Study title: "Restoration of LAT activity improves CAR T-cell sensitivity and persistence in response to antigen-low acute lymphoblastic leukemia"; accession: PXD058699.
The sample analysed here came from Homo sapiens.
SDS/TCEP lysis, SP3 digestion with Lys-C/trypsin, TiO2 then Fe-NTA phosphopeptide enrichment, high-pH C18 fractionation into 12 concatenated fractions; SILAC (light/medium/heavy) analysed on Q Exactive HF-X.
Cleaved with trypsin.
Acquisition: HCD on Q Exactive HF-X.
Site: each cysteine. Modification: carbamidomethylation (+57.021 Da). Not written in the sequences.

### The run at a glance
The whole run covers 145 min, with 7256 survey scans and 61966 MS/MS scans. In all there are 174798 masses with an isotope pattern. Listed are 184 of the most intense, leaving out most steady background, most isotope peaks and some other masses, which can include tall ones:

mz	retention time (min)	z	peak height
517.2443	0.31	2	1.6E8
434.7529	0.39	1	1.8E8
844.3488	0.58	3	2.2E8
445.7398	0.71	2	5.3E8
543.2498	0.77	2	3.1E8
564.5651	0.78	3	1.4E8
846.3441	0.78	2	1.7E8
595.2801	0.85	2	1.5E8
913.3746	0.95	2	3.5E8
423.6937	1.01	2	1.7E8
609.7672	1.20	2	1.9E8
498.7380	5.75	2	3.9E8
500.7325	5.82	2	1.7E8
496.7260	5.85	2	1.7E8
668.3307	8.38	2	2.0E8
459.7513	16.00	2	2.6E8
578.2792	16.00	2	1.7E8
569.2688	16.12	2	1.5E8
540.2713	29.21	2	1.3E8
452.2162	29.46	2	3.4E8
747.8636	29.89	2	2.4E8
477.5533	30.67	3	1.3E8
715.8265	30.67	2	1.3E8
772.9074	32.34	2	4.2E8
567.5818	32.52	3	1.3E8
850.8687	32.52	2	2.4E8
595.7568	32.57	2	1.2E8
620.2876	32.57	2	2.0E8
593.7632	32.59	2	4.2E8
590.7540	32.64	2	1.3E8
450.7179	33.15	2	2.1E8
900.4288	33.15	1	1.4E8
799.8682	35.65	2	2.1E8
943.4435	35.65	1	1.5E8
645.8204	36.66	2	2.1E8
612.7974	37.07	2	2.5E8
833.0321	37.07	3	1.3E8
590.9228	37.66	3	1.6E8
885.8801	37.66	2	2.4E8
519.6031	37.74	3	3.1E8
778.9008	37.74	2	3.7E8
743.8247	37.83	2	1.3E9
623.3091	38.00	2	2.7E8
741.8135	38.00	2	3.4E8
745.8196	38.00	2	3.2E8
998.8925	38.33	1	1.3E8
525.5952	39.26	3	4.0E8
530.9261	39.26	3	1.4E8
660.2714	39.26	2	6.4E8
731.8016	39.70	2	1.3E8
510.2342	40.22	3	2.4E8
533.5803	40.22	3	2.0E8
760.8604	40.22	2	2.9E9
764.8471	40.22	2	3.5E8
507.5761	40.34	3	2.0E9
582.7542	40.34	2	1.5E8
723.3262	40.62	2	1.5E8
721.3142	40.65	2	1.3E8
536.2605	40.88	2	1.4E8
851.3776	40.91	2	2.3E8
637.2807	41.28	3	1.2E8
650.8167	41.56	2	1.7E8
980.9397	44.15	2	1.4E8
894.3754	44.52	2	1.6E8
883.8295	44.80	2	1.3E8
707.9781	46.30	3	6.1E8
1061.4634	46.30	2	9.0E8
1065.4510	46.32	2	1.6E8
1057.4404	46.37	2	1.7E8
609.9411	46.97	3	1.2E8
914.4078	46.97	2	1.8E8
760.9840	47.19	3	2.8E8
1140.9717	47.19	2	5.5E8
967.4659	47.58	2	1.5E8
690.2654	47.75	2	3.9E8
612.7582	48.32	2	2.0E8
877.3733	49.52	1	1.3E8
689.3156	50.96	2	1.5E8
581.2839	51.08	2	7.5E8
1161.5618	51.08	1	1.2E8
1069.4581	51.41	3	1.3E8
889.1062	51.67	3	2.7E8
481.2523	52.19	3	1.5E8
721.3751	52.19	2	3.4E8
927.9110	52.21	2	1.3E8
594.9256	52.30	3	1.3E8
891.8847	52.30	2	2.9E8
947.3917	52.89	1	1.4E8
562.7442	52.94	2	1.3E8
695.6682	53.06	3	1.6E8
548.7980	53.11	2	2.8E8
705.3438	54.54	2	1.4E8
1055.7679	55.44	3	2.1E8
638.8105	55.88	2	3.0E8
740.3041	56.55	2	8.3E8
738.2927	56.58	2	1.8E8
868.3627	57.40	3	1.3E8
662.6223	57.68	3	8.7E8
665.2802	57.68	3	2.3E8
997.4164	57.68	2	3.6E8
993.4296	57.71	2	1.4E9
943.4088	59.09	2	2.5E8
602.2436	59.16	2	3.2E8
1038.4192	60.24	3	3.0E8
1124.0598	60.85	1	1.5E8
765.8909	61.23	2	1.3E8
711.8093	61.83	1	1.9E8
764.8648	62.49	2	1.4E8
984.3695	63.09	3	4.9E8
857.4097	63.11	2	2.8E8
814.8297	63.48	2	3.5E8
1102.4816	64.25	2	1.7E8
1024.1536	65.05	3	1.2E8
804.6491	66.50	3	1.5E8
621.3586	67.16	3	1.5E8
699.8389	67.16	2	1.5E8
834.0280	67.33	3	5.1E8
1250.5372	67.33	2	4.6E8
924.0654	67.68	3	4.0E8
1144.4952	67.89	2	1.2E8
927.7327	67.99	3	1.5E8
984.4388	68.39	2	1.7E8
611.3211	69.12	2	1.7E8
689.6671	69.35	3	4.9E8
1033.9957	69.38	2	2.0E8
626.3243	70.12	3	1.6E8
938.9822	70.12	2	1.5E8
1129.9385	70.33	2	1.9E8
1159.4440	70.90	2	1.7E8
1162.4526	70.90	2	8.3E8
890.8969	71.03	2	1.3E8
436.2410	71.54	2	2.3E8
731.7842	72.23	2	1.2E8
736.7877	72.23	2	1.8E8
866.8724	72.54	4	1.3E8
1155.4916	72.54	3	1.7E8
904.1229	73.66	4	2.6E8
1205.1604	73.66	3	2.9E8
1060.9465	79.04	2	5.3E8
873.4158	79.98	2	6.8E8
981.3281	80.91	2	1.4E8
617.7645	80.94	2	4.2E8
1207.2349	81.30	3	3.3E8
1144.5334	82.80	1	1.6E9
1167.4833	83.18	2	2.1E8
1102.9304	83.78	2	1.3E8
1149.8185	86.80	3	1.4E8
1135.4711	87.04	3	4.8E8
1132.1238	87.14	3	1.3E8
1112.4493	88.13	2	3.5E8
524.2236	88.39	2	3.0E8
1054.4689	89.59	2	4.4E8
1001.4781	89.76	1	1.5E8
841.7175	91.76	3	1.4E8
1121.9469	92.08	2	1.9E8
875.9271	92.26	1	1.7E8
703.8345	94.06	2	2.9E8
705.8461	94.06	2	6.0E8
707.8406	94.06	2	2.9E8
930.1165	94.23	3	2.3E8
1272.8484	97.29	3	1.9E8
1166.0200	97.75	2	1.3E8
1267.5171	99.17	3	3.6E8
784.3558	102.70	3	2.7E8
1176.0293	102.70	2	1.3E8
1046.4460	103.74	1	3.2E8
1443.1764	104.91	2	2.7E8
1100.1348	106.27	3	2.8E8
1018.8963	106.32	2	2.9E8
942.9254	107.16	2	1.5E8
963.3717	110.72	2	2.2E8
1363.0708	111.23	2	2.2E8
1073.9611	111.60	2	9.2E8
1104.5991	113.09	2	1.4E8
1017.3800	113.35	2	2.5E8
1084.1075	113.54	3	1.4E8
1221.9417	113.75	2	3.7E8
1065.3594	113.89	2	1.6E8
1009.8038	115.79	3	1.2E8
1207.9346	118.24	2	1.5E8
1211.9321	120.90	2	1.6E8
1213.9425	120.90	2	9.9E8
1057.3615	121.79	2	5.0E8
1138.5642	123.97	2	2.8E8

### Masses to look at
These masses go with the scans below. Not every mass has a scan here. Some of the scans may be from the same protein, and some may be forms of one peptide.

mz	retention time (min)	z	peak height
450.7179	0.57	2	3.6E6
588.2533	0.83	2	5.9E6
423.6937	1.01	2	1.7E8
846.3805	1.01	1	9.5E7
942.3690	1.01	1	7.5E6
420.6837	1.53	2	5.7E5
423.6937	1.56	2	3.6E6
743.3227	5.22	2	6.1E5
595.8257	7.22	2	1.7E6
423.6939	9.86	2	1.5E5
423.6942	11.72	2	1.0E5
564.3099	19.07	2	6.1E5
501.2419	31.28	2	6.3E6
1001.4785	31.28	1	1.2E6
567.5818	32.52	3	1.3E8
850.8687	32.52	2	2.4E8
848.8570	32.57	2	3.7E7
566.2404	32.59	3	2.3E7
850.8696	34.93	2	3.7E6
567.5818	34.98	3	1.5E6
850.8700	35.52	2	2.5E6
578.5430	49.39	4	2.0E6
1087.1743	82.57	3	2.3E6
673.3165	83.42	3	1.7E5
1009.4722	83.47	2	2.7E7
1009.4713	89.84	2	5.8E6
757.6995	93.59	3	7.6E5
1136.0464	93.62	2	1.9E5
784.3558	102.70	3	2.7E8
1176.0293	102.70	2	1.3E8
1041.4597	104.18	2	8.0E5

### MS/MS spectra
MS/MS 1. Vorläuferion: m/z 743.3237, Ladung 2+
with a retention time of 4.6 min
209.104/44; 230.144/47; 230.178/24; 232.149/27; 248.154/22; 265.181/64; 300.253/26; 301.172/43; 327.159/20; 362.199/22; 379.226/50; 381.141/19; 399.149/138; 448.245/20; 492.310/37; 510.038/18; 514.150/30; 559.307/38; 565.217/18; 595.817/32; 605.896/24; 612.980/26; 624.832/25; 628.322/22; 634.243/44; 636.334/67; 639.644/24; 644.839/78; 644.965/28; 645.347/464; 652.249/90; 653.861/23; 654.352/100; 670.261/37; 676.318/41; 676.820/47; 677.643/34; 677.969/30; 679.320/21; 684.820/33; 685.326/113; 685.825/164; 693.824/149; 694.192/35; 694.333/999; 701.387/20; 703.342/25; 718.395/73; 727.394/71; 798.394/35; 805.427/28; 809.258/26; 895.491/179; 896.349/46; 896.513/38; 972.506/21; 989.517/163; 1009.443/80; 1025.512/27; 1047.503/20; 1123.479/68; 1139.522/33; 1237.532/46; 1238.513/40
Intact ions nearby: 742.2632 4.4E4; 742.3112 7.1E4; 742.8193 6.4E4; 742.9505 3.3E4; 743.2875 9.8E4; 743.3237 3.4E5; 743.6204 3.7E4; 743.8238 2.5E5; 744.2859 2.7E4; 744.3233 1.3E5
Matches:
1. S[Phospho]R[Label:13C(6)]S[Phospho]PSSPELNNK[Label:2H(4)] (high, 99%)
Annotation:
  265.181 y2 +NK[Label:2H(4)]
  379.226 y3 +N
  492.310 y4 +L
  718.395 y6 +PE
  805.427 y7 +S
  989.517 y9 +PS
  248.154 y2-NH3
  362.199 y3-NH3
  701.387 y6-NH3
  972.506 y9-NH3
  232.149 b2-H3PO4
  399.149 b3-H3PO4
  670.261 b6-H3PO4
  896.349 b8-H3PO4
  1009.443 b9-H3PO4
  1123.479 b10-H3PO4
  1237.532 b11-H3PO4
  694.333 precursor-H3PO4^2

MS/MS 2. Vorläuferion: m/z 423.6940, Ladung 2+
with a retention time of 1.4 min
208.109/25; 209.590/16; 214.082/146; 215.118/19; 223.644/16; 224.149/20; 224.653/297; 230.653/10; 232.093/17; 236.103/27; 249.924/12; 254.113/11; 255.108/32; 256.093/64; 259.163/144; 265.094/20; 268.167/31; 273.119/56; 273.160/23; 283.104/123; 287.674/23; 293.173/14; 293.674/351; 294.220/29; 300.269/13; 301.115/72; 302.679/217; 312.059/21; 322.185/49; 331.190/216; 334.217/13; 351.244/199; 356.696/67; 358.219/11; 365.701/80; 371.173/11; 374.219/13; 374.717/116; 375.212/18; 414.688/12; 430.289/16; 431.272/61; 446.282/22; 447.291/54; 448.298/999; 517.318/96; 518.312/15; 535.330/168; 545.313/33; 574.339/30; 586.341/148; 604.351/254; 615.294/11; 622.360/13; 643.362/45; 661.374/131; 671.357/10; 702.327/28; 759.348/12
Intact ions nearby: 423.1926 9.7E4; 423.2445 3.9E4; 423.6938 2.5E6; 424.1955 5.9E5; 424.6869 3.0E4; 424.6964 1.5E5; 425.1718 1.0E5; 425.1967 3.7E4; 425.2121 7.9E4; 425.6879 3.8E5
Matches:
1. SGSS[Phospho]PGLR[Label:13C(6)] (medium, 70%)
2. SGS[Phospho]SPGLR[Label:13C(6)] (very low, 30%)
Localization is not certain.
Annotation (best match):
  294.220 y2 +LR[Label:13C(6)]
  351.244 y3 +G
  448.298 y4 +P
  224.653 y4^2
  615.294 y5 +S[Phospho]
  702.327 y6 +S
  759.348 y7 +G
  232.093 b3 +SGS
  334.217 y3-NH3
  430.289 y4-H2O
  431.272 y4-NH3
  517.318 y5-H3PO4
  259.163 y5-H3PO4^2
  604.351 y6-H3PO4
  302.679 y6-H3PO4^2
  661.374 y7-H3PO4
  331.190 y7-H3PO4^2
  371.173 y7-H2O^2
  214.082 b3-H2O
  301.115 b4-H3PO4
  414.688 precursor-H2O^2
  268.167 int(PGL)
  312.059 int(GSS[Phospho])

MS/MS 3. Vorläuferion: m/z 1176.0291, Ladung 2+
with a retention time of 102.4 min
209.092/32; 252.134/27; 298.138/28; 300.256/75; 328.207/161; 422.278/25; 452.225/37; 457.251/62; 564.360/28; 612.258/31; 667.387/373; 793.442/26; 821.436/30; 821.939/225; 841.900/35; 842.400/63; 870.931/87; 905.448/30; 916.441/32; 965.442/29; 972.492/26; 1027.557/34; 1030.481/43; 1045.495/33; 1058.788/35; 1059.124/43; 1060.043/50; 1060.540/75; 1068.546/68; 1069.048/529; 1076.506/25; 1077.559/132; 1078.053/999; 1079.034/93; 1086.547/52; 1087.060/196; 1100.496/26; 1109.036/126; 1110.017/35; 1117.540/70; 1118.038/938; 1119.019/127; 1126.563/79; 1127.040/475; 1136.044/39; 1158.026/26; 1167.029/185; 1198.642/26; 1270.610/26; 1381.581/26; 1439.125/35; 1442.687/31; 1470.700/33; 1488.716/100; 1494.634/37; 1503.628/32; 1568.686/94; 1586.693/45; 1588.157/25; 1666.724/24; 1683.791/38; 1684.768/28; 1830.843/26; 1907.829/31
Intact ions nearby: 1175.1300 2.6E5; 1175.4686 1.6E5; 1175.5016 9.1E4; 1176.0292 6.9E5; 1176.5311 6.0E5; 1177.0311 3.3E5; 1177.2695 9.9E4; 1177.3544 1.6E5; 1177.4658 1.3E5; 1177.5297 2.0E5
Matches:
1. ELSNS[Phospho]PLR[Label:13C(6)]ENSFGS[Phospho]PLEFR[Label:13C(6)] (medium, 80%)
2. ELS[Phospho]NSPLR[Label:13C(6)]ENSFGS[Phospho]PLEFR[Label:13C(6)] (very low, 5%)
Localization is not certain.
Annotation (best match):
  328.207 y2 +FR[Label:13C(6)]
  457.251 y3 +E
  667.387 y5 +PL
  870.931 y14^2
  1270.610 y11-H3PO4
  821.939 y14-H3PO4^2
  905.448 y15-H3PO4^2
  1586.693 b14-H3PO4
  1127.040 precursor-H3PO4^2
  1167.029 precursor-H2O^2

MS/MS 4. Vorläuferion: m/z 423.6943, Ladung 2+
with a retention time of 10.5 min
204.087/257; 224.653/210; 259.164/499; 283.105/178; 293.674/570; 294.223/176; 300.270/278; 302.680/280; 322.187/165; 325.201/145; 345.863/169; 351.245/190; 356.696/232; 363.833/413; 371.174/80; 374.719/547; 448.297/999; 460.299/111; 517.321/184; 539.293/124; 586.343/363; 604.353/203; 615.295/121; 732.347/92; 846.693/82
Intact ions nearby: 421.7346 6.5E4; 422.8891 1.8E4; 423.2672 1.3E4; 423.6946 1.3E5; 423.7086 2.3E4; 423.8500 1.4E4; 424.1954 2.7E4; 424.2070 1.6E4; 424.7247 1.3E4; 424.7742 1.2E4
Matches:
1. SGSS[Phospho]PGLR[Label:13C(6)] (high, 99%)
Annotation:
  294.223 y2 +LR[Label:13C(6)]
  351.245 y3 +G
  448.297 y4 +P
  224.653 y4^2
  615.295 y5 +S[Phospho]
  517.321 y5-H3PO4
  259.164 y5-H3PO4^2
  604.353 y6-H3PO4
  302.680 y6-H3PO4^2
  371.174 y7-H2O^2

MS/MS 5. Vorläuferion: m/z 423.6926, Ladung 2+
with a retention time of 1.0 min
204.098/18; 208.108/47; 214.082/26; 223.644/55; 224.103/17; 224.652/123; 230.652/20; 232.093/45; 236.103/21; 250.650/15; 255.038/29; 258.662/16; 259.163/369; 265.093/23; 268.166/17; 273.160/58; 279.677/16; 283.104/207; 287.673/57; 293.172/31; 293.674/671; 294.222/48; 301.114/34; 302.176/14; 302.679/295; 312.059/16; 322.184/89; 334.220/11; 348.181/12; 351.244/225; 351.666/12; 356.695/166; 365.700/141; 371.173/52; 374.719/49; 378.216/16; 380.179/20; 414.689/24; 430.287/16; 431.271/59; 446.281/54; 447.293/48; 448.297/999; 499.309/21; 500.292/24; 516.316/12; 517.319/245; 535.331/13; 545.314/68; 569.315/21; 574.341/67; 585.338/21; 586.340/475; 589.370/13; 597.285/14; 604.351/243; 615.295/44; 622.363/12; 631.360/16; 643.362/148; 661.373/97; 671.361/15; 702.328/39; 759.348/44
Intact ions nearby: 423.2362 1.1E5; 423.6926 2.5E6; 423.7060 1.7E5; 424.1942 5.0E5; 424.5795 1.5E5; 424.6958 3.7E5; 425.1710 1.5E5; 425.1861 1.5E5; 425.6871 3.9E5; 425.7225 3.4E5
The same precursor as scan 4, but 10 min earlier. Shared peaks include that scan's y2, y3, y4, y4^2 and y5.
Matches:
1. SGSS[Phospho]PGLR[Label:13C(6)] (high, 99%)
Annotation:
  294.222 y2 +LR[Label:13C(6)]
  351.244 y3 +G
  448.297 y4 +P
  224.652 y4^2
  615.295 y5 +S[Phospho]
  702.328 y6 +S
  351.666 y6^2
  759.348 y7 +G
  380.179 y7^2
  232.093 b3 +SGS
  334.220 y3-NH3
  430.287 y4-H2O
  431.271 y4-NH3
  517.319 y5-H3PO4
  597.285 y5-H2O
  259.163 y5-H3PO4^2
  604.351 y6-H3PO4
  302.679 y6-H3PO4^2
  661.373 y7-H3PO4
  371.173 y7-H2O^2
  214.082 b3-H2O
  301.114 b4-H3PO4
  204.098 a3
  414.689 precursor-H2O^2
  255.038 int(SS[Phospho])
  268.166 int(PGL)
  312.059 int(GSS[Phospho])

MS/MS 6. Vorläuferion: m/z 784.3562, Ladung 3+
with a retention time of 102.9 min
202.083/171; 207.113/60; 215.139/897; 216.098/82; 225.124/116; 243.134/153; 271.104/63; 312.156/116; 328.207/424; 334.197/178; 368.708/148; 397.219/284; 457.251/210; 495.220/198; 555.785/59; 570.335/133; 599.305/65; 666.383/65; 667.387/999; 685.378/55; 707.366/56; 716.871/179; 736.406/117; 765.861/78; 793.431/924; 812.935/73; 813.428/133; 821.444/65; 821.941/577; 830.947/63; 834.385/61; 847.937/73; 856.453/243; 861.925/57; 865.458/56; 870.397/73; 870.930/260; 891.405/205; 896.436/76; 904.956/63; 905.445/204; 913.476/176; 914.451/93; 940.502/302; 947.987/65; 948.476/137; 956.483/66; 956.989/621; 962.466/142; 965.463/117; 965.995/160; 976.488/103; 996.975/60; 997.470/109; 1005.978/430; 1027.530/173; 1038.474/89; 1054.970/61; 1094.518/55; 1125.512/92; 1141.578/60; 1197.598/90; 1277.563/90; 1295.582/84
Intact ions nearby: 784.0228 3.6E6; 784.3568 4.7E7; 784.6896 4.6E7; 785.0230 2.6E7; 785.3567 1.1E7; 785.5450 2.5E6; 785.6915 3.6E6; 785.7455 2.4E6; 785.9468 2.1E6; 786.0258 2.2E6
Matches:
1. ELSNS[Phospho]PLR[Label:13C(6)]ENSFGS[Phospho]PLEFR[Label:13C(6)] (fairly high, 95%)
Annotation:
  328.207 y2 +FR[Label:13C(6)]
  457.251 y3 +E
  570.335 y4 +L
  667.387 y5 +P
  334.197 y5^2
  834.385 y6 +S[Phospho]
  891.405 y7 +G
  1038.474 y8 +F
  1125.512 y9 +S
  765.861 y12^2 +R[Label:13C(6)]EN
  870.930 y14^2 +PL
  1054.970 y17^2 +SNS[Phospho]
  243.134 b2 +EL
  736.406 y6-H3PO4
  368.708 y6-H3PO4^2
  793.431 y7-H3PO4
  397.219 y7-H3PO4^2
  940.502 y8-H3PO4
  1027.530 y9-H3PO4
  1141.578 y10-H3PO4
  716.871 y12-H3PO4^2
  821.941 y14-H3PO4^2
  861.925 y14-H2O^2
  905.445 y15-H3PO4^2
  962.466 y16-H3PO4^2
  1005.978 y17-H3PO4^2
  225.124 b2-H2O
  312.156 b3-H2O
  965.463 b8-H2O
  1295.582 b11-H2O
  215.139 a2
  202.083 int(SN)

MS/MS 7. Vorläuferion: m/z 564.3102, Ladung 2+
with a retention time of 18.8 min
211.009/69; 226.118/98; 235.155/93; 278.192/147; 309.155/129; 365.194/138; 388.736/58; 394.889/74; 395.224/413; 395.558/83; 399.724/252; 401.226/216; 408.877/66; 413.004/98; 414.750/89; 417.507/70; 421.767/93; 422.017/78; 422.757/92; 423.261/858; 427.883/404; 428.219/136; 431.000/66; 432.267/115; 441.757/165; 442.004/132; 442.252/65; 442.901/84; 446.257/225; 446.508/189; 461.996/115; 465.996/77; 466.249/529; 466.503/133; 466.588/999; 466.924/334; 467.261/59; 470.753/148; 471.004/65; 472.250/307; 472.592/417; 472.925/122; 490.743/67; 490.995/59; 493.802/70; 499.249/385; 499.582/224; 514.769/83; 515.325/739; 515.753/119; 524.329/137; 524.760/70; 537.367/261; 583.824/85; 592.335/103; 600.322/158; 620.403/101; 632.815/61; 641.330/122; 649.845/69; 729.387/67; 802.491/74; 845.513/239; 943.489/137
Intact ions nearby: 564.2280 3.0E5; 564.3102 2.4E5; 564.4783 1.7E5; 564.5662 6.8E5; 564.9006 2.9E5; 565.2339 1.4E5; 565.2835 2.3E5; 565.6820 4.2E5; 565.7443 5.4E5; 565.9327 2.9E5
Matches:
1. ALPQT[Phospho]PR[Label:13C(6)]PR[Label:13C(6)] (high, 99%)
Annotation:
  278.192 y2 +PR[Label:13C(6)]
  537.367 y4 +PR[Label:13C(6)]
  943.489 y7 +PQT[Phospho]
  472.250 y7^2
  620.403 y5-H3PO4
  845.513 y7-H3PO4
  423.261 y7-H3PO4^2
  515.325 precursor-H3PO4^2

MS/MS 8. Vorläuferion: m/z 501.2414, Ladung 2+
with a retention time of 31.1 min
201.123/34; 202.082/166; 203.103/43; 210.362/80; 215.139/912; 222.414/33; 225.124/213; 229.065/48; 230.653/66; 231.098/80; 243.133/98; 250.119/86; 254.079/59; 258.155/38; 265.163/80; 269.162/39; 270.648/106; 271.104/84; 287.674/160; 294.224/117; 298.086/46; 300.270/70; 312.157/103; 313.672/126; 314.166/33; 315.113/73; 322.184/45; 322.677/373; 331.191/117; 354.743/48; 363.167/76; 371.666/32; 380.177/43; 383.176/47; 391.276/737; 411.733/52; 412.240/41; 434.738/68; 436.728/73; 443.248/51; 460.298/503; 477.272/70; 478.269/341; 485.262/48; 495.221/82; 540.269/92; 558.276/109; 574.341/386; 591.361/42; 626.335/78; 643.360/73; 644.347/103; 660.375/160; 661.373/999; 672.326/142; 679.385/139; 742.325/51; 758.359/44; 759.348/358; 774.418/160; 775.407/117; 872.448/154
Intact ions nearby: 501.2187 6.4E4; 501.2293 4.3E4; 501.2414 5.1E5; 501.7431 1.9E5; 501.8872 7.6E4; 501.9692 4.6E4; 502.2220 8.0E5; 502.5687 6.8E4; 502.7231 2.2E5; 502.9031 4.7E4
Matches:
1. ELSNS[Phospho]PLR[Label:13C(6)] (high, 99%)
Annotation:
  294.224 y2 +LR[Label:13C(6)]
  391.276 y3 +P
  558.276 y4 +S[Phospho]
  672.326 y5 +N
  759.348 y6 +S
  380.177 y6^2
  872.448 y7 +L
  436.728 y7^2
  243.133 b2 +EL
  460.298 y4-H3PO4
  540.269 y4-H2O
  230.653 y4-H3PO4^2
  574.341 y5-H3PO4
  287.674 y5-H3PO4^2
  661.373 y6-H3PO4
  742.325 y6-NH3
  331.191 y6-H3PO4^2
  371.666 y6-NH3^2
  225.124 b2-H2O
  312.157 b3-H2O
  215.139 a2
  201.123 int(LS)
  202.082 int(SN)

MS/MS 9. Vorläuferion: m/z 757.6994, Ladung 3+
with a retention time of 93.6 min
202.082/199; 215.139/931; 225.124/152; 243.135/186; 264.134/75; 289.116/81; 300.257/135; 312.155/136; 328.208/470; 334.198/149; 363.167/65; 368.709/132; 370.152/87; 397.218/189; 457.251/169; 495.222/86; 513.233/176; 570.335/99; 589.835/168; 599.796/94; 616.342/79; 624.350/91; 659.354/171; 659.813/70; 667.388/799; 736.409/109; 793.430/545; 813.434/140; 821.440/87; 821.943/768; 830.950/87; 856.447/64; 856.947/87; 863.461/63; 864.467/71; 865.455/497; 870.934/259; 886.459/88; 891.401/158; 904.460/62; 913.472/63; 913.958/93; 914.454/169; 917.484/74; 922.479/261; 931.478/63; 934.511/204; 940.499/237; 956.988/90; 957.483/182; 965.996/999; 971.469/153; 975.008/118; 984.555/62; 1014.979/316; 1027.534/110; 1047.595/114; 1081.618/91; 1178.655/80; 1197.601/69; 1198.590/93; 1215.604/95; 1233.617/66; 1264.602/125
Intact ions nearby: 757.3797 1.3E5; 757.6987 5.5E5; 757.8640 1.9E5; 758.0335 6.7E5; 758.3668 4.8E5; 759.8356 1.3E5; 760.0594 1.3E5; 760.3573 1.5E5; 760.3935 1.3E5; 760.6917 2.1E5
Relative to scan 6, this peptide measures about 79.97 Da lighter. The peaks in common include scan 6's b2, y2, y3, y4, y5, y5^2, y7 and y14^2. Moved by the same mass, divided by the ion's charge: that scan's y17^2 to 1014.979.
Matches:
1. ELSNSPLR[Label:13C(6)]ENSFGS[Phospho]PLEFR[Label:13C(6)] (high, 99%)
Annotation:
  328.208 y2 +FR[Label:13C(6)]
  457.251 y3 +E
  570.335 y4 +L
  667.388 y5 +P
  334.198 y5^2
  891.401 y7 +GS[Phospho]
  870.934 y14^2
  914.454 y15^2 +S
  971.469 y16^2 +N
  1014.979 y17^2 +S
  243.135 b2 +EL
  1233.617 b11
  736.409 y6-H3PO4
  368.709 y6-H3PO4^2
  793.430 y7-H3PO4
  397.218 y7-H3PO4^2
  940.499 y8-H3PO4
  1027.534 y9-H3PO4
  821.943 y14-H3PO4^2
  865.455 y15-H3PO4^2
  922.479 y16-H3PO4^2
  965.996 y17-H3PO4^2
  225.124 b2-H2O
  312.155 b3-H2O
  513.233 b5-H2O
  1215.604 b11-H2O
  215.139 a2
  202.082 int(SN)
  289.116 int(SNS)

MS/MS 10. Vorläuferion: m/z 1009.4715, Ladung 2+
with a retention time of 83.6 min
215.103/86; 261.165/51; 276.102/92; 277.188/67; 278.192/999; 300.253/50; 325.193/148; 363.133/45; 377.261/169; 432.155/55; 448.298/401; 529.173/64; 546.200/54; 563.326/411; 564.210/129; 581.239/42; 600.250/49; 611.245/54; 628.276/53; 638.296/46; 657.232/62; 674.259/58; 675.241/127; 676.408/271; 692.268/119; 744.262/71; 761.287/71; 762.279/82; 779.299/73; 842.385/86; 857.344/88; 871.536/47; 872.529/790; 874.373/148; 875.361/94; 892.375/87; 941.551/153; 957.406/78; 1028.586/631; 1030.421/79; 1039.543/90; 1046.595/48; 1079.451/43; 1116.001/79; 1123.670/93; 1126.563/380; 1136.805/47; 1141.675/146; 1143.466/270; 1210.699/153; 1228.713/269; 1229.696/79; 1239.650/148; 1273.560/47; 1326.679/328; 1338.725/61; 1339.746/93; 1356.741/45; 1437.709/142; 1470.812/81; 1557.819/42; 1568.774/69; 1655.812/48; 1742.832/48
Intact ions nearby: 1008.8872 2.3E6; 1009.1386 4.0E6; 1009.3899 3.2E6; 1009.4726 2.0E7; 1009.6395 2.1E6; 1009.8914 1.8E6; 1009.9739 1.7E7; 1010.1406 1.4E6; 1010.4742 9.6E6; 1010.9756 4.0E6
Matches:
1. AGM[Oxidation]SSNQSISS[Phospho]PVLDAVPR[Label:13C(6)] (high, 99%)
Annotation:
  278.192 y2 +PR[Label:13C(6)]
  377.261 y3 +V
  448.298 y4 +A
  563.326 y5 +D
  676.408 y6 +L
  872.529 y8 +PV
  1126.563 y10 +SS[Phospho]
  1239.650 y11 +I
  1326.679 y12 +S
  1568.774 y14 +NQ
  1655.812 y15 +S
  1742.832 y16 +S
  276.102 b3 +AGM[Oxidation]
  363.133 b4 +S
  564.210 b6 +SN
  692.268 b7 +Q
  779.299 b8 +S
  892.375 b9 +I
  261.165 y2-NH3
  941.551 y9-H3PO4
  1028.586 y10-H3PO4
  1141.675 y11-H3PO4
  1437.709 y13-NH3
  1470.812 y14-H3PO4
  432.155 b5-H2O
  546.200 b6-H2O
  674.259 b7-H2O
  675.241 b7-NH3
  761.287 b8-H2O
  762.279 b8-NH3
  874.373 b9-H2O
  875.361 b9-NH3

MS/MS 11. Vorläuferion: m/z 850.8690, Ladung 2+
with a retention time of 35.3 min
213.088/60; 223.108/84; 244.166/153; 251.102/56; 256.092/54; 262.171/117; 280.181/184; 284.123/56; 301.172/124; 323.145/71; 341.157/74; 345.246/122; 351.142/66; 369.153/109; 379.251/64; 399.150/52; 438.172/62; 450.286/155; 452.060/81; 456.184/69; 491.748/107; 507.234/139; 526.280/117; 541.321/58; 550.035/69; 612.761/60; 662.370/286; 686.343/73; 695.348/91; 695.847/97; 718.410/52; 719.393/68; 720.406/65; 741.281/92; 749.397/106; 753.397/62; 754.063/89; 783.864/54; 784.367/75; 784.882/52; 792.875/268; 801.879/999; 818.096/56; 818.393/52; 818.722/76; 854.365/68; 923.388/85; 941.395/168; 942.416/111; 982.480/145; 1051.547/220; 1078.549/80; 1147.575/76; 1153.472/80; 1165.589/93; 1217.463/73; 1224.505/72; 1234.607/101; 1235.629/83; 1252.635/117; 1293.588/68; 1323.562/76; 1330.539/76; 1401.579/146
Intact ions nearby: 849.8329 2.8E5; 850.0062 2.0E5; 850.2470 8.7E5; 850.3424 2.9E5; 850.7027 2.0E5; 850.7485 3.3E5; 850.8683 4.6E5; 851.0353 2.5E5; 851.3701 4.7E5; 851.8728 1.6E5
Matches:
1. SSGHSS[Phospho]SELSPDAVEK[Label:2H(4)] (low, 45%)
2. SSGHS[Phospho]SSELSPDAVEK[Label:2H(4)] (very low, 25%)
3. SSGHSSS[Phospho]ELSPDAVEK[Label:2H(4)] (very low, 10%)
4. S[Phospho]SGHSSSELSPDAVEK[Label:2H(4)] (very low, 10%)
Localization is not certain.
Annotation (best match):
  280.181 y2 +EK[Label:2H(4)]
  379.251 y3 +V
  450.286 y4 +A
  662.370 y6 +PD
  749.397 y7 +S
  1078.549 y10 +SEL
  369.153 b4
  456.184 b5 +S
  262.171 y2-H2O
  1147.575 y11-H3PO4
  1234.607 y12-H3PO4
  686.343 y13-H3PO4^2
  351.142 b4-H2O
  438.172 b5-H2O
  741.281 b8-H3PO4
  854.365 b9-H3PO4
  941.395 b10-H3PO4
  1153.472 b12-H3PO4
  1224.505 b13-H3PO4
  612.761 b13-H3PO4^2
  341.157 a4
  801.879 precursor-H3PO4^2
  213.088 int(PD)
  284.123 int(PDA)

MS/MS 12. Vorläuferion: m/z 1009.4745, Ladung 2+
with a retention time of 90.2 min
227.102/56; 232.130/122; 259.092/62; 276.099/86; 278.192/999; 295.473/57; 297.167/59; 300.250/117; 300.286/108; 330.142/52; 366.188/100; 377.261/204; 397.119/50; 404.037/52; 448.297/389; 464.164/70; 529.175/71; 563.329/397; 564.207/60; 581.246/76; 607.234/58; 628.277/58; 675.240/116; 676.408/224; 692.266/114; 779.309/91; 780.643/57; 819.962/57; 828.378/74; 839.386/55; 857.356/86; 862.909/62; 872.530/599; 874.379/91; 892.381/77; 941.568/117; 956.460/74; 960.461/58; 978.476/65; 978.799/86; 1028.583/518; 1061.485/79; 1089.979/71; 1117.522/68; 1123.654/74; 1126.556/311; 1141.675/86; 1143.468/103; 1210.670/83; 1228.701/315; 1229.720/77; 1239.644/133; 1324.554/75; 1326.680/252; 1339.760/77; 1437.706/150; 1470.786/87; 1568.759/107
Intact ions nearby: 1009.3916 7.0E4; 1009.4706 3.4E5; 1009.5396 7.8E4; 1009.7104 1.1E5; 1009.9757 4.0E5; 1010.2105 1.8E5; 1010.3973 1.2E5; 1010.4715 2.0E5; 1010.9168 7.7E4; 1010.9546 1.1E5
The same precursor as scan 10, but 7 min later. Shared peaks include that scan's y4, y5, y6, y8, y10, y11, y12 and y14.
Matches:
1. AGM[Oxidation]SSNQSISS[Phospho]PVLDAVPR[Label:13C(6)] (fairly high, 95%)
Annotation:
  278.192 y2 +PR[Label:13C(6)]
  377.261 y3 +V
  448.297 y4 +A
  563.329 y5 +D
  676.408 y6 +L
  872.530 y8 +PV
  1126.556 y10 +SS[Phospho]
  1239.644 y11 +I
  1326.680 y12 +S
  1568.759 y14 +NQ
  276.099 b3 +AGM[Oxidation]
  564.207 b6 +SSN
  692.266 b7 +Q
  779.309 b8 +S
  892.381 b9 +I
  1028.583 y10-H3PO4
  1141.675 y11-H3PO4
  1228.701 y12-H3PO4
  1437.706 y13-NH3
  1470.786 y14-H3PO4
  862.909 y16-H2O^2
  675.240 b7-NH3
  828.378 b9-CH4SO
  874.379 b9-H2O
  330.142 int(SNQ)

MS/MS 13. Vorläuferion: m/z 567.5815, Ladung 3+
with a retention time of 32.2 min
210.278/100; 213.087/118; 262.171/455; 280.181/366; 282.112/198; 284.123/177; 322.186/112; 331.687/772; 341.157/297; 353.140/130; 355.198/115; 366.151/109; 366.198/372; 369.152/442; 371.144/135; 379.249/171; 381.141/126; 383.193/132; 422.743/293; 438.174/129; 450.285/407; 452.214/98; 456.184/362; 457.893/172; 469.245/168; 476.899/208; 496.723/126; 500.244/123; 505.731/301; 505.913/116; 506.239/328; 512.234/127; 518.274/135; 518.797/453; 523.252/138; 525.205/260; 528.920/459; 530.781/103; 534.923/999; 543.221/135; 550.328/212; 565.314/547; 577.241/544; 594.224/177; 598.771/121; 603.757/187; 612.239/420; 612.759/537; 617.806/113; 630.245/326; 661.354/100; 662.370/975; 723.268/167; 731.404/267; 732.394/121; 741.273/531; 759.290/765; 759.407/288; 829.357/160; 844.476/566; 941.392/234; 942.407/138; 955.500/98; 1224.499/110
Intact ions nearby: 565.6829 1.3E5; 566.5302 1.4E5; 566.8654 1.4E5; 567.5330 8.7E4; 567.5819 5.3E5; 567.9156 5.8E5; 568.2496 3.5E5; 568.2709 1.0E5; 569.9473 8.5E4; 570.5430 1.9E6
Matches:
1. SSGHSSSELS[Phospho]PDAVEK[Label:2H(4)] (high, 99%)
Annotation:
  280.181 y2 +EK[Label:2H(4)]
  379.249 y3 +V
  450.285 y4 +A
  565.314 y5 +D
  662.370 y6 +P
  331.687 y6^2
  829.357 y7 +S[Phospho]
  369.152 b4
  456.184 b5 +S
  543.221 b6 +S
  630.245 b7 +S
  759.290 b8 +E
  262.171 y2-H2O
  366.198 y7-H3PO4^2
  844.476 y8-H3PO4
  422.743 y8-H3PO4^2
  530.781 y10-H3PO4^2
  617.806 y12-H3PO4^2
  438.174 b5-H2O
  525.205 b6-H2O
  612.239 b7-H2O
  741.273 b8-H2O
  371.144 b8-H2O^2
  941.392 b10-H3PO4
  577.241 b12-H3PO4^2
  612.759 b13-H3PO4^2
  341.157 a4
  534.923 precursor-H3PO4^3
  213.087 int(PD)
  284.123 int(PDA)
  383.193 int(PDAV)
  512.234 int(PDAVE)

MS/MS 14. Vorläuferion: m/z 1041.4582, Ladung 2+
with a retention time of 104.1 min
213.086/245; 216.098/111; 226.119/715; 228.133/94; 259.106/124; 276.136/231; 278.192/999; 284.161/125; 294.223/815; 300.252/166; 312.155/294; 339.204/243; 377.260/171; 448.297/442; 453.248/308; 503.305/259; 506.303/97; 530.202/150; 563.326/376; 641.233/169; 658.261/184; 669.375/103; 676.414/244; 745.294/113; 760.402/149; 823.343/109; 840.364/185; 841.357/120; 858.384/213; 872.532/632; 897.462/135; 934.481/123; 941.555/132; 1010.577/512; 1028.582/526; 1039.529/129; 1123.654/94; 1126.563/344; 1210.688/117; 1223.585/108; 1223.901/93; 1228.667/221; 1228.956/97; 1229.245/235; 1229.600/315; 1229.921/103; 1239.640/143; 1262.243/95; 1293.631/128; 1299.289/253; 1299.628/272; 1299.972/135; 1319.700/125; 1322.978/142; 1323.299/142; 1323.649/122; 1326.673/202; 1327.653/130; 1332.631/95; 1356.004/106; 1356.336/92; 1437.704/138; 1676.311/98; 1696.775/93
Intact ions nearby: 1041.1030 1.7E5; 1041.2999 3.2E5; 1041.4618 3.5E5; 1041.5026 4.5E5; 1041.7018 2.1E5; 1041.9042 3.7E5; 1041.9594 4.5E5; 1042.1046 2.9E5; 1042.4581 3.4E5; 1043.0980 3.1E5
Against scan 12, this peptide measures about 63.97 Da heavier. Shared peaks include scan 12's y3, y4, y5, y6, y8, y10, y11 and y12.
Matches:
1. AGMS[Phospho]SNQSISS[Phospho]PVLDAVPR[Label:13C(6)] (low, 55%)
2. AGMSS[Phospho]NQSISS[Phospho]PVLDAVPR[Label:13C(6)] (low, 45%)
Localization is not certain.
Annotation (best match):
  278.192 y2 +PR[Label:13C(6)]
  377.260 y3 +V
  448.297 y4 +A
  563.326 y5 +D
  676.414 y6 +L
  872.532 y8 +PV
  1039.529 y9 +S[Phospho]
  1126.563 y10 +S
  1239.640 y11 +I
  1326.673 y12 +S
  941.555 y9-H3PO4
  1028.582 y10-H3PO4
  1437.704 y13-NH3
  530.202 b6-H3PO4
  658.261 b7-H3PO4
  745.294 b8-H3PO4
  858.384 b9-H3PO4

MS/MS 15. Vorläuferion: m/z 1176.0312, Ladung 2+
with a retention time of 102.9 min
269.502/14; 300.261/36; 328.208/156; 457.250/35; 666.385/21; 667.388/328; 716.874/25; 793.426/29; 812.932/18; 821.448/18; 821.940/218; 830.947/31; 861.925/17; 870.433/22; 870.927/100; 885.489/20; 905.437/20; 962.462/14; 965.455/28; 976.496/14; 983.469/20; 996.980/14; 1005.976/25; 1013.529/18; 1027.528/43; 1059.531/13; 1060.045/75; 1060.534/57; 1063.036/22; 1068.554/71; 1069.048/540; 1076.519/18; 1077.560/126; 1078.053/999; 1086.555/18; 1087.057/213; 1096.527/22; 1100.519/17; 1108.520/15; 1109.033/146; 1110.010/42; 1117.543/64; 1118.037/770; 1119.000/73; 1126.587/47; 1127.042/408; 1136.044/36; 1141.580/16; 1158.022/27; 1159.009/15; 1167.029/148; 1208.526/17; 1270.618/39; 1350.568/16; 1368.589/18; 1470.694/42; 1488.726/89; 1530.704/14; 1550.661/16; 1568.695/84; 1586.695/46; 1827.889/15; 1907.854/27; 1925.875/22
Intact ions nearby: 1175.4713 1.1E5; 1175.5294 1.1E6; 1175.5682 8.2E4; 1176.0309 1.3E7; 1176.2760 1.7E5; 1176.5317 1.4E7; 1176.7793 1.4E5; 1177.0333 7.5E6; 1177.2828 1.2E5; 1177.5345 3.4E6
The same neutral mass as scan 6, at another charge and at about the same time. Recurring here: that scan's y2, y3, y5 and y14^2.
Matches:
1. ELSNS[Phospho]PLR[Label:13C(6)]ENSFGS[Phospho]PLEFR[Label:13C(6)] (fairly high, 95%)
Annotation:
  328.208 y2 +FR[Label:13C(6)]
  457.250 y3 +E
  667.388 y5 +PL
  1368.589 y11
  1530.704 y12 +R[Label:13C(6)]
  870.927 y14^2 +PL
  1907.854 y15 +S[Phospho]
  983.469 b8
  793.426 y7-H3PO4
  1027.528 y9-H3PO4
  1141.580 y10-H3PO4
  1270.618 y11-H3PO4
  1350.568 y11-H2O
  716.874 y12-H3PO4^2
  821.940 y14-H3PO4^2
  861.925 y14-H2O^2
  905.437 y15-H3PO4^2
  962.462 y16-H3PO4^2
  1005.976 y17-H3PO4^2
  885.489 b8-H3PO4
  965.455 b8-H2O
  1208.526 b10-H2O
  1586.695 b14-H3PO4
  1925.875 b17-H3PO4
  1127.042 precursor-H3PO4^2
  1167.029 precursor-H2O^2

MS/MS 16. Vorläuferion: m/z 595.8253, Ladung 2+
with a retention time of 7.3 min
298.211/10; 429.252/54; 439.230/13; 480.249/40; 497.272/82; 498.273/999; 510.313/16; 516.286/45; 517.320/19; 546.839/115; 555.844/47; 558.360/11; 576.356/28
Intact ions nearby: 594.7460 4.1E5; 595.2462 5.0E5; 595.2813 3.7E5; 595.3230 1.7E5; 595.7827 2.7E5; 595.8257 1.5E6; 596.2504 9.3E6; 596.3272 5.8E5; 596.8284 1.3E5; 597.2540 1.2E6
Matches:
1. TVAR[Label:13C(6)]T[Phospho]PLGQR[Label:13C(6)] (low, 50%)
2. T[Phospho]VAR[Label:13C(6)]TPLGQR[Label:13C(6)] (very low, 5%)
Localization is not certain.
Annotation (best match):
  576.356 y5
  517.320 b5-H3PO4
  546.839 precursor-H3PO4^2

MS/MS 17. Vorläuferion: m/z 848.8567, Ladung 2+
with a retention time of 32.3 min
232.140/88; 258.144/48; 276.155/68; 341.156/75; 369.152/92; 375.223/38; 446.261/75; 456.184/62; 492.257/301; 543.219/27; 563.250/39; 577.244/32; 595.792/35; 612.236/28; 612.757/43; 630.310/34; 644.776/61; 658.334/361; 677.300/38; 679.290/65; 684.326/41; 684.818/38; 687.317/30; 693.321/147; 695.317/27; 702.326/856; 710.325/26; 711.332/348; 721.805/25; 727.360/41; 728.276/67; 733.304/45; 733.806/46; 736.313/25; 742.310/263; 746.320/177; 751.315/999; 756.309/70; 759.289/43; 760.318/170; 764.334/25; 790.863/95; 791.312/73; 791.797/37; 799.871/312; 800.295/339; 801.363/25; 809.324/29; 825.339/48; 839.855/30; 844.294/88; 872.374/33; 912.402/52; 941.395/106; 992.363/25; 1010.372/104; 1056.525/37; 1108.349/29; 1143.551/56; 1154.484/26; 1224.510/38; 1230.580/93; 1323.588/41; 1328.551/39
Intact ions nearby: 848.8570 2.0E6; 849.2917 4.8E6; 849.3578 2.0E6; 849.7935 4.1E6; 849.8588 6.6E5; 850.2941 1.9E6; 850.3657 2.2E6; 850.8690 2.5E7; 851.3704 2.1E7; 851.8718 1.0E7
Relative to scan 13, this peptide measures about 4.02 Da lighter. Shared peaks include scan 13's b4, b5, b6 and b8. Shifted by that mass: that scan's y2 to 276.155, y3 to 375.223, y4 to 446.261, y6 to 658.334, y7 to 825.339.
Matches:
1. SSGHSSSELS[Phospho]PDAVEK (high, 99%)
Annotation:
  276.155 y2 +EK
  375.223 y3 +V
  446.261 y4 +A
  658.334 y6 +PD
  825.339 y7 +S[Phospho]
  1154.484 y10 +SEL
  1328.551 y12 +SS
  369.152 b4
  456.184 b5 +S
  543.219 b6 +S
  759.289 b8 +SE
  872.374 b9 +L
  258.144 y2-H2O
  727.360 y7-H3PO4
  1056.525 y10-H3PO4
  1143.551 y11-H3PO4
  1230.580 y12-H3PO4
  684.326 y13-H3PO4^2
  612.236 b7-H2O
  941.395 b10-H3PO4
  577.244 b12-H3PO4^2
  1224.510 b13-H3PO4
  612.757 b13-H3PO4^2
  1323.588 b14-H3PO4
  341.156 a4
  799.871 precursor-H3PO4^2
  839.855 precursor-H2O^2

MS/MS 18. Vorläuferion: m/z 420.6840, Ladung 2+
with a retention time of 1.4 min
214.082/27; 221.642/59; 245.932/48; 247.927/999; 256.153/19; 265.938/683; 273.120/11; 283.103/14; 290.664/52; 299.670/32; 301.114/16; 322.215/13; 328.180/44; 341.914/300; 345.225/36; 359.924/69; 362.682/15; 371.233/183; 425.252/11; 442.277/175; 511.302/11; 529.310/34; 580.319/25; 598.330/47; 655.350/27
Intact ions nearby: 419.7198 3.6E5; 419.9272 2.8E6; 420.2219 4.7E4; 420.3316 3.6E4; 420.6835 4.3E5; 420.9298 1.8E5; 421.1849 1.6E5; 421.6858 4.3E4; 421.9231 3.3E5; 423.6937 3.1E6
Against scan 5, this peptide measures about 6.02 Da lighter. Shifted by that mass, divided by the ion's charge: scan 5's y3 to 345.225, y4 to 442.277, y4^2 to 221.642.
Matches:
1. SGS[Phospho]SPGLR (low, 60%)
2. SGSS[Phospho]PGLR (low, 40%)
Localization is not certain.
Annotation (best match):
  345.225 y3 +GLR
  442.277 y4 +P
  221.642 y4^2
  529.310 y5 +S
  425.252 y4-NH3
  511.302 y5-H2O
  256.153 y5-H2O^2
  598.330 y6-H3PO4
  299.670 y6-H3PO4^2
  655.350 y7-H3PO4
  328.180 y7-H3PO4^2
  214.082 b3-H3PO4
  301.114 b4-H3PO4

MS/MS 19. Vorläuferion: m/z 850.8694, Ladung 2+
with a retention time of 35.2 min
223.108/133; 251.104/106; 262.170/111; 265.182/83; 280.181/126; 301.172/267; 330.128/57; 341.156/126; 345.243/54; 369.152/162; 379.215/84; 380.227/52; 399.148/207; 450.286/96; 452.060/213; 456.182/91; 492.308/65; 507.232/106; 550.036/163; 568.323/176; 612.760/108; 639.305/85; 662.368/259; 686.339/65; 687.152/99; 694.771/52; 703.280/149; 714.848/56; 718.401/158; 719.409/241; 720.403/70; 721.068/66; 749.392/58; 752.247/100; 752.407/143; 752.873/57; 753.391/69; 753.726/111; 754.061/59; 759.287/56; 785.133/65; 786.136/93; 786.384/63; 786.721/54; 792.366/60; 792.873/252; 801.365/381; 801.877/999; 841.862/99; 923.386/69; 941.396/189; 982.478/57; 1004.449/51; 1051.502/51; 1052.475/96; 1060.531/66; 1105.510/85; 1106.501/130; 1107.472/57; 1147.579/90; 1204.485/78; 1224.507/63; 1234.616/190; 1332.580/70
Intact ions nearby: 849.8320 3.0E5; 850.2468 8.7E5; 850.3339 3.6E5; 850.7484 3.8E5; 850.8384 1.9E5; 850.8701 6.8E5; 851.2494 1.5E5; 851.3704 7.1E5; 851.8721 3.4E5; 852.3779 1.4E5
The same neutral mass as scan 13, in a different charge state, but 3 min later. The peaks in common include that scan's b4, b5, b8, y2, y4 and y6.
Matches:
1. SSGHSSSELS[Phospho]PDAVEK[Label:2H(4)] (fairly high, 85%)
2. SSGHSSS[Phospho]ELSPDAVEK[Label:2H(4)] (very low, 10%)
Localization is not certain.
Annotation (best match):
  280.181 y2 +EK[Label:2H(4)]
  450.286 y4 +AV
  662.368 y6 +PD
  1332.580 y12
  369.152 b4
  456.182 b5 +S
  759.287 b8 +SSE
  262.170 y2-H2O
  1060.531 y10-H3PO4
  1147.579 y11-H3PO4
  1234.616 y12-H3PO4
  686.339 y13-H3PO4^2
  714.848 y14-H3PO4^2
  941.396 b10-H3PO4
  1224.507 b13-H3PO4
  612.760 b13-H3PO4^2
  341.156 a4
  801.877 precursor-H3PO4^2
  841.862 precursor-H2O^2

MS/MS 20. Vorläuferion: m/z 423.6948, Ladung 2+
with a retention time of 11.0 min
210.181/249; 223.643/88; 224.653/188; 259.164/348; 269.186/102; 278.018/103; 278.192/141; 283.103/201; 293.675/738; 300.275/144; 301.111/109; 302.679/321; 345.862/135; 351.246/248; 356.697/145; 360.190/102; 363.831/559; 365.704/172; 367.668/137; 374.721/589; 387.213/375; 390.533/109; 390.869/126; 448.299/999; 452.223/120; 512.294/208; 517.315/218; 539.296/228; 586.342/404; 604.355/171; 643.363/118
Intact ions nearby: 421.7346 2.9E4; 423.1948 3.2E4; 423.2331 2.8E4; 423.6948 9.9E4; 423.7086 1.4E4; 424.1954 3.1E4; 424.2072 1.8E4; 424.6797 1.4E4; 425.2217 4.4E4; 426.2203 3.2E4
Matches: not identified

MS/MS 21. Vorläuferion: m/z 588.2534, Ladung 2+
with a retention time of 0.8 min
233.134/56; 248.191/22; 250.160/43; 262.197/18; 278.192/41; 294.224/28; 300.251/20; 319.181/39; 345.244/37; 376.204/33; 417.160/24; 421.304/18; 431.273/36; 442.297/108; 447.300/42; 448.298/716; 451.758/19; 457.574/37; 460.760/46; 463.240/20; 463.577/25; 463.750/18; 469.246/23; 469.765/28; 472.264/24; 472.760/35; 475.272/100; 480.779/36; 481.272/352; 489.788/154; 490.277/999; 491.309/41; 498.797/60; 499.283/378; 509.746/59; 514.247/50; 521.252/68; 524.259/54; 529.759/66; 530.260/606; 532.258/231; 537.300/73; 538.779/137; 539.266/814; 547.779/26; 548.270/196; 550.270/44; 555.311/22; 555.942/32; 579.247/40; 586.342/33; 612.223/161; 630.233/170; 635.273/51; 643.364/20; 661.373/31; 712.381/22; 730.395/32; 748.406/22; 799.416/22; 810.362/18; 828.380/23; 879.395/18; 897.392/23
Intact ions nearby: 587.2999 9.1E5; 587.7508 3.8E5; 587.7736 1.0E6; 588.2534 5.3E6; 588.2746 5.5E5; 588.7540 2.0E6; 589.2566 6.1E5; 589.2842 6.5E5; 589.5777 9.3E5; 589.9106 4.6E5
Matches:
1. SR[Label:13C(6)]S[Phospho]GSS[Phospho]PGLR[Label:13C(6)] (fairly high, 85%)
2. S[Phospho]R[Label:13C(6)]SGSS[Phospho]PGLR[Label:13C(6)] (very low, 10%)
Localization is not certain.
Annotation (best match):
  294.224 y2 +LR[Label:13C(6)]
  448.298 y4 +PG
  250.160 b2 +SR[Label:13C(6)]
  417.160 b3 +S[Phospho]
  431.273 y4-NH3
  661.373 y7-H3PO4
  828.380 y8-H3PO4
  233.134 b2-NH3
  319.181 b3-H3PO4
  376.204 b4-H3PO4
  463.240 b5-H3PO4
  630.233 b6-H3PO4
  897.392 b9-H3PO4
  539.266 precursor-H3PO4^2
  579.247 precursor-H2O^2

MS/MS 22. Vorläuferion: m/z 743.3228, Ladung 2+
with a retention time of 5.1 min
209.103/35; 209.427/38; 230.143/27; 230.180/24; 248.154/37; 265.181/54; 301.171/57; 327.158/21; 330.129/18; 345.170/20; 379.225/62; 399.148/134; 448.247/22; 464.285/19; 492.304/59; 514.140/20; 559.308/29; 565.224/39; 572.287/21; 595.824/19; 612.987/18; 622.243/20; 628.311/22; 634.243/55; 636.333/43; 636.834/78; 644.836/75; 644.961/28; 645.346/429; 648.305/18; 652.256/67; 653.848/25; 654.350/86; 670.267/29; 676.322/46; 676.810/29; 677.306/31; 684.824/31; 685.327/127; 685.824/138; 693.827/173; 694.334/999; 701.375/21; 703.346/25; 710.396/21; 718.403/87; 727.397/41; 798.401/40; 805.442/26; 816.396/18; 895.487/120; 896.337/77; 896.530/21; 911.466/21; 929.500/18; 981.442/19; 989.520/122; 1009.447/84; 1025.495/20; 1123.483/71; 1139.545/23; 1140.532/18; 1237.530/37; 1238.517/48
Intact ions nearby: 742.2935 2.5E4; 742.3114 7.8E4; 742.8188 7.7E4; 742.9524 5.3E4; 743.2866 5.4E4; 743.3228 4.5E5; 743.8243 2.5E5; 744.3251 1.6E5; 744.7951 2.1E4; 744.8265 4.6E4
The same precursor as scan 1 and at about the same time. Shared peaks include that scan's y2, y3, y4, y6, y7 and y9.
Matches:
1. S[Phospho]R[Label:13C(6)]S[Phospho]PSSPELNNK[Label:2H(4)] (high, 99%)
Annotation:
  265.181 y2 +NK[Label:2H(4)]
  379.225 y3 +N
  492.304 y4 +L
  718.403 y6 +PE
  805.442 y7 +S
  989.520 y9 +PS
  330.129 b2 +S[Phospho]R[Label:13C(6)]
  248.154 y2-NH3
  701.375 y6-NH3
  399.148 b3-H3PO4
  670.267 b6-H3PO4
  1009.447 b9-H3PO4
  1123.483 b10-H3PO4
  1237.530 b11-H3PO4
  694.334 precursor-H3PO4^2

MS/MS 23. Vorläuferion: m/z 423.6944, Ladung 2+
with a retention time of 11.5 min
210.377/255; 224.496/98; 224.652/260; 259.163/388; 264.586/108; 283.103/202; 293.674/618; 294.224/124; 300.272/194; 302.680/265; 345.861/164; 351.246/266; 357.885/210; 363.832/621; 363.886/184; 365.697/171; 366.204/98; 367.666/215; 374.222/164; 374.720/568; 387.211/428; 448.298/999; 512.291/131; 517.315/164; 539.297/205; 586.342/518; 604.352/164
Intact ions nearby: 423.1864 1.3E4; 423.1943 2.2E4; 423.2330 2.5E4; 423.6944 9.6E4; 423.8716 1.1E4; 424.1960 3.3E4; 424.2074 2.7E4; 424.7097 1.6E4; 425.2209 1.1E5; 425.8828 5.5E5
Matches:
1. SGSS[Phospho]PGLR[Label:13C(6)] (low, 40%)
Annotation:
  294.224 y2 +LR[Label:13C(6)]
  351.246 y3 +G
  448.298 y4 +P
  224.652 y4^2
  517.315 y5-H3PO4
  259.163 y5-H3PO4^2
  604.352 y6-H3PO4
  302.680 y6-H3PO4^2

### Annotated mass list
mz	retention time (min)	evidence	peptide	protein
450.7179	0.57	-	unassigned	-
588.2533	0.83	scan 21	SR[Label:13C(6)]S[Phospho]GSS[Phospho]PGLR[Label:13C(6)] (site uncertain)	SRRM2
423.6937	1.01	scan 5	SGSS[Phospho]PGLR[Label:13C(6)]	SRRM2
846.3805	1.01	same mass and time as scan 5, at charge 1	SGSS[Phospho]PGLR[Label:13C(6)]	SRRM2
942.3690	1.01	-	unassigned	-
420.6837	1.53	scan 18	SGS[Phospho]SPGLR (site uncertain)	SRRM2
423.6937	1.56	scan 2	SGSS[Phospho]PGLR[Label:13C(6)] (site uncertain)	SRRM2
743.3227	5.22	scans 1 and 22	S[Phospho]R[Label:13C(6)]S[Phospho]PSSPELNNK[Label:2H(4)]	SRRM2
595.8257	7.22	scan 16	TVAR[Label:13C(6)]T[Phospho]PLGQR[Label:13C(6)] (uncertain)	SRRM2, if the peptide is right
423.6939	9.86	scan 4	SGSS[Phospho]PGLR[Label:13C(6)]	SRRM2
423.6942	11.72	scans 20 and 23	SGSS[Phospho]PGLR[Label:13C(6)] (only a guess)	SRRM2, if the peptide is right
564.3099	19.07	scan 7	ALPQT[Phospho]PR[Label:13C(6)]PR[Label:13C(6)]	SRRM2
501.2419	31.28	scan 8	ELSNS[Phospho]PLR[Label:13C(6)]	SRRM2
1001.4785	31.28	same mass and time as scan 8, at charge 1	ELSNS[Phospho]PLR[Label:13C(6)]	SRRM2
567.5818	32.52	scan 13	SSGHSSSELS[Phospho]PDAVEK[Label:2H(4)]	SRRM2
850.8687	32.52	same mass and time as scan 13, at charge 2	SSGHSSSELS[Phospho]PDAVEK[Label:2H(4)]	SRRM2
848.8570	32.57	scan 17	SSGHSSSELS[Phospho]PDAVEK	SRRM2
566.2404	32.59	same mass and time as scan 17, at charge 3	SSGHSSSELS[Phospho]PDAVEK	SRRM2
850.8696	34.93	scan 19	SSGHSSSELS[Phospho]PDAVEK[Label:2H(4)] (site uncertain)	SRRM2
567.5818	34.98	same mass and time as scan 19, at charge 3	SSGHSSSELS[Phospho]PDAVEK[Label:2H(4)] (site uncertain)	SRRM2
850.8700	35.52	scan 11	SSGHSS[Phospho]SELSPDAVEK[Label:2H(4)] (site uncertain)	SRRM2
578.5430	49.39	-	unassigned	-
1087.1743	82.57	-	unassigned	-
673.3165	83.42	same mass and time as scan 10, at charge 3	AGM[Oxidation]SSNQSISS[Phospho]PVLDAVPR[Label:13C(6)]	SRRM2
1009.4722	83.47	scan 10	AGM[Oxidation]SSNQSISS[Phospho]PVLDAVPR[Label:13C(6)]	SRRM2
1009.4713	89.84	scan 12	AGM[Oxidation]SSNQSISS[Phospho]PVLDAVPR[Label:13C(6)]	SRRM2
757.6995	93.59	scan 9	ELSNSPLR[Label:13C(6)]ENSFGS[Phospho]PLEFR[Label:13C(6)]	SRRM2
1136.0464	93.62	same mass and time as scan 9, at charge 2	ELSNSPLR[Label:13C(6)]ENSFGS[Phospho]PLEFR[Label:13C(6)]	SRRM2
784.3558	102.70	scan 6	ELSNS[Phospho]PLR[Label:13C(6)]ENSFGS[Phospho]PLEFR[Label:13C(6)]	SRRM2
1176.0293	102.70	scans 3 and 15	ELSNS[Phospho]PLR[Label:13C(6)]ENSFGS[Phospho]PLEFR[Label:13C(6)]	SRRM2
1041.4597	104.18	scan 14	AGMS[Phospho]SNQSISS[Phospho]PVLDAVPR[Label:13C(6)] (site uncertain)	SRRM2

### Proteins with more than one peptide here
- Scans 1, 2, 3, 4, 5, 6, 7, 8, 9, 10, 11, 12, 13, 14, 15, 17, 18, 19, 21 and 22: 8 peptides of Serine/arginine repetitive matrix protein 2 (SRRM2, Q9UQ35). These scans cover residues 1316-1334, 1378-1412, 1439-1448 and 1488-1508 of its 2752 residues. Scans 16 and 23 may belong here too.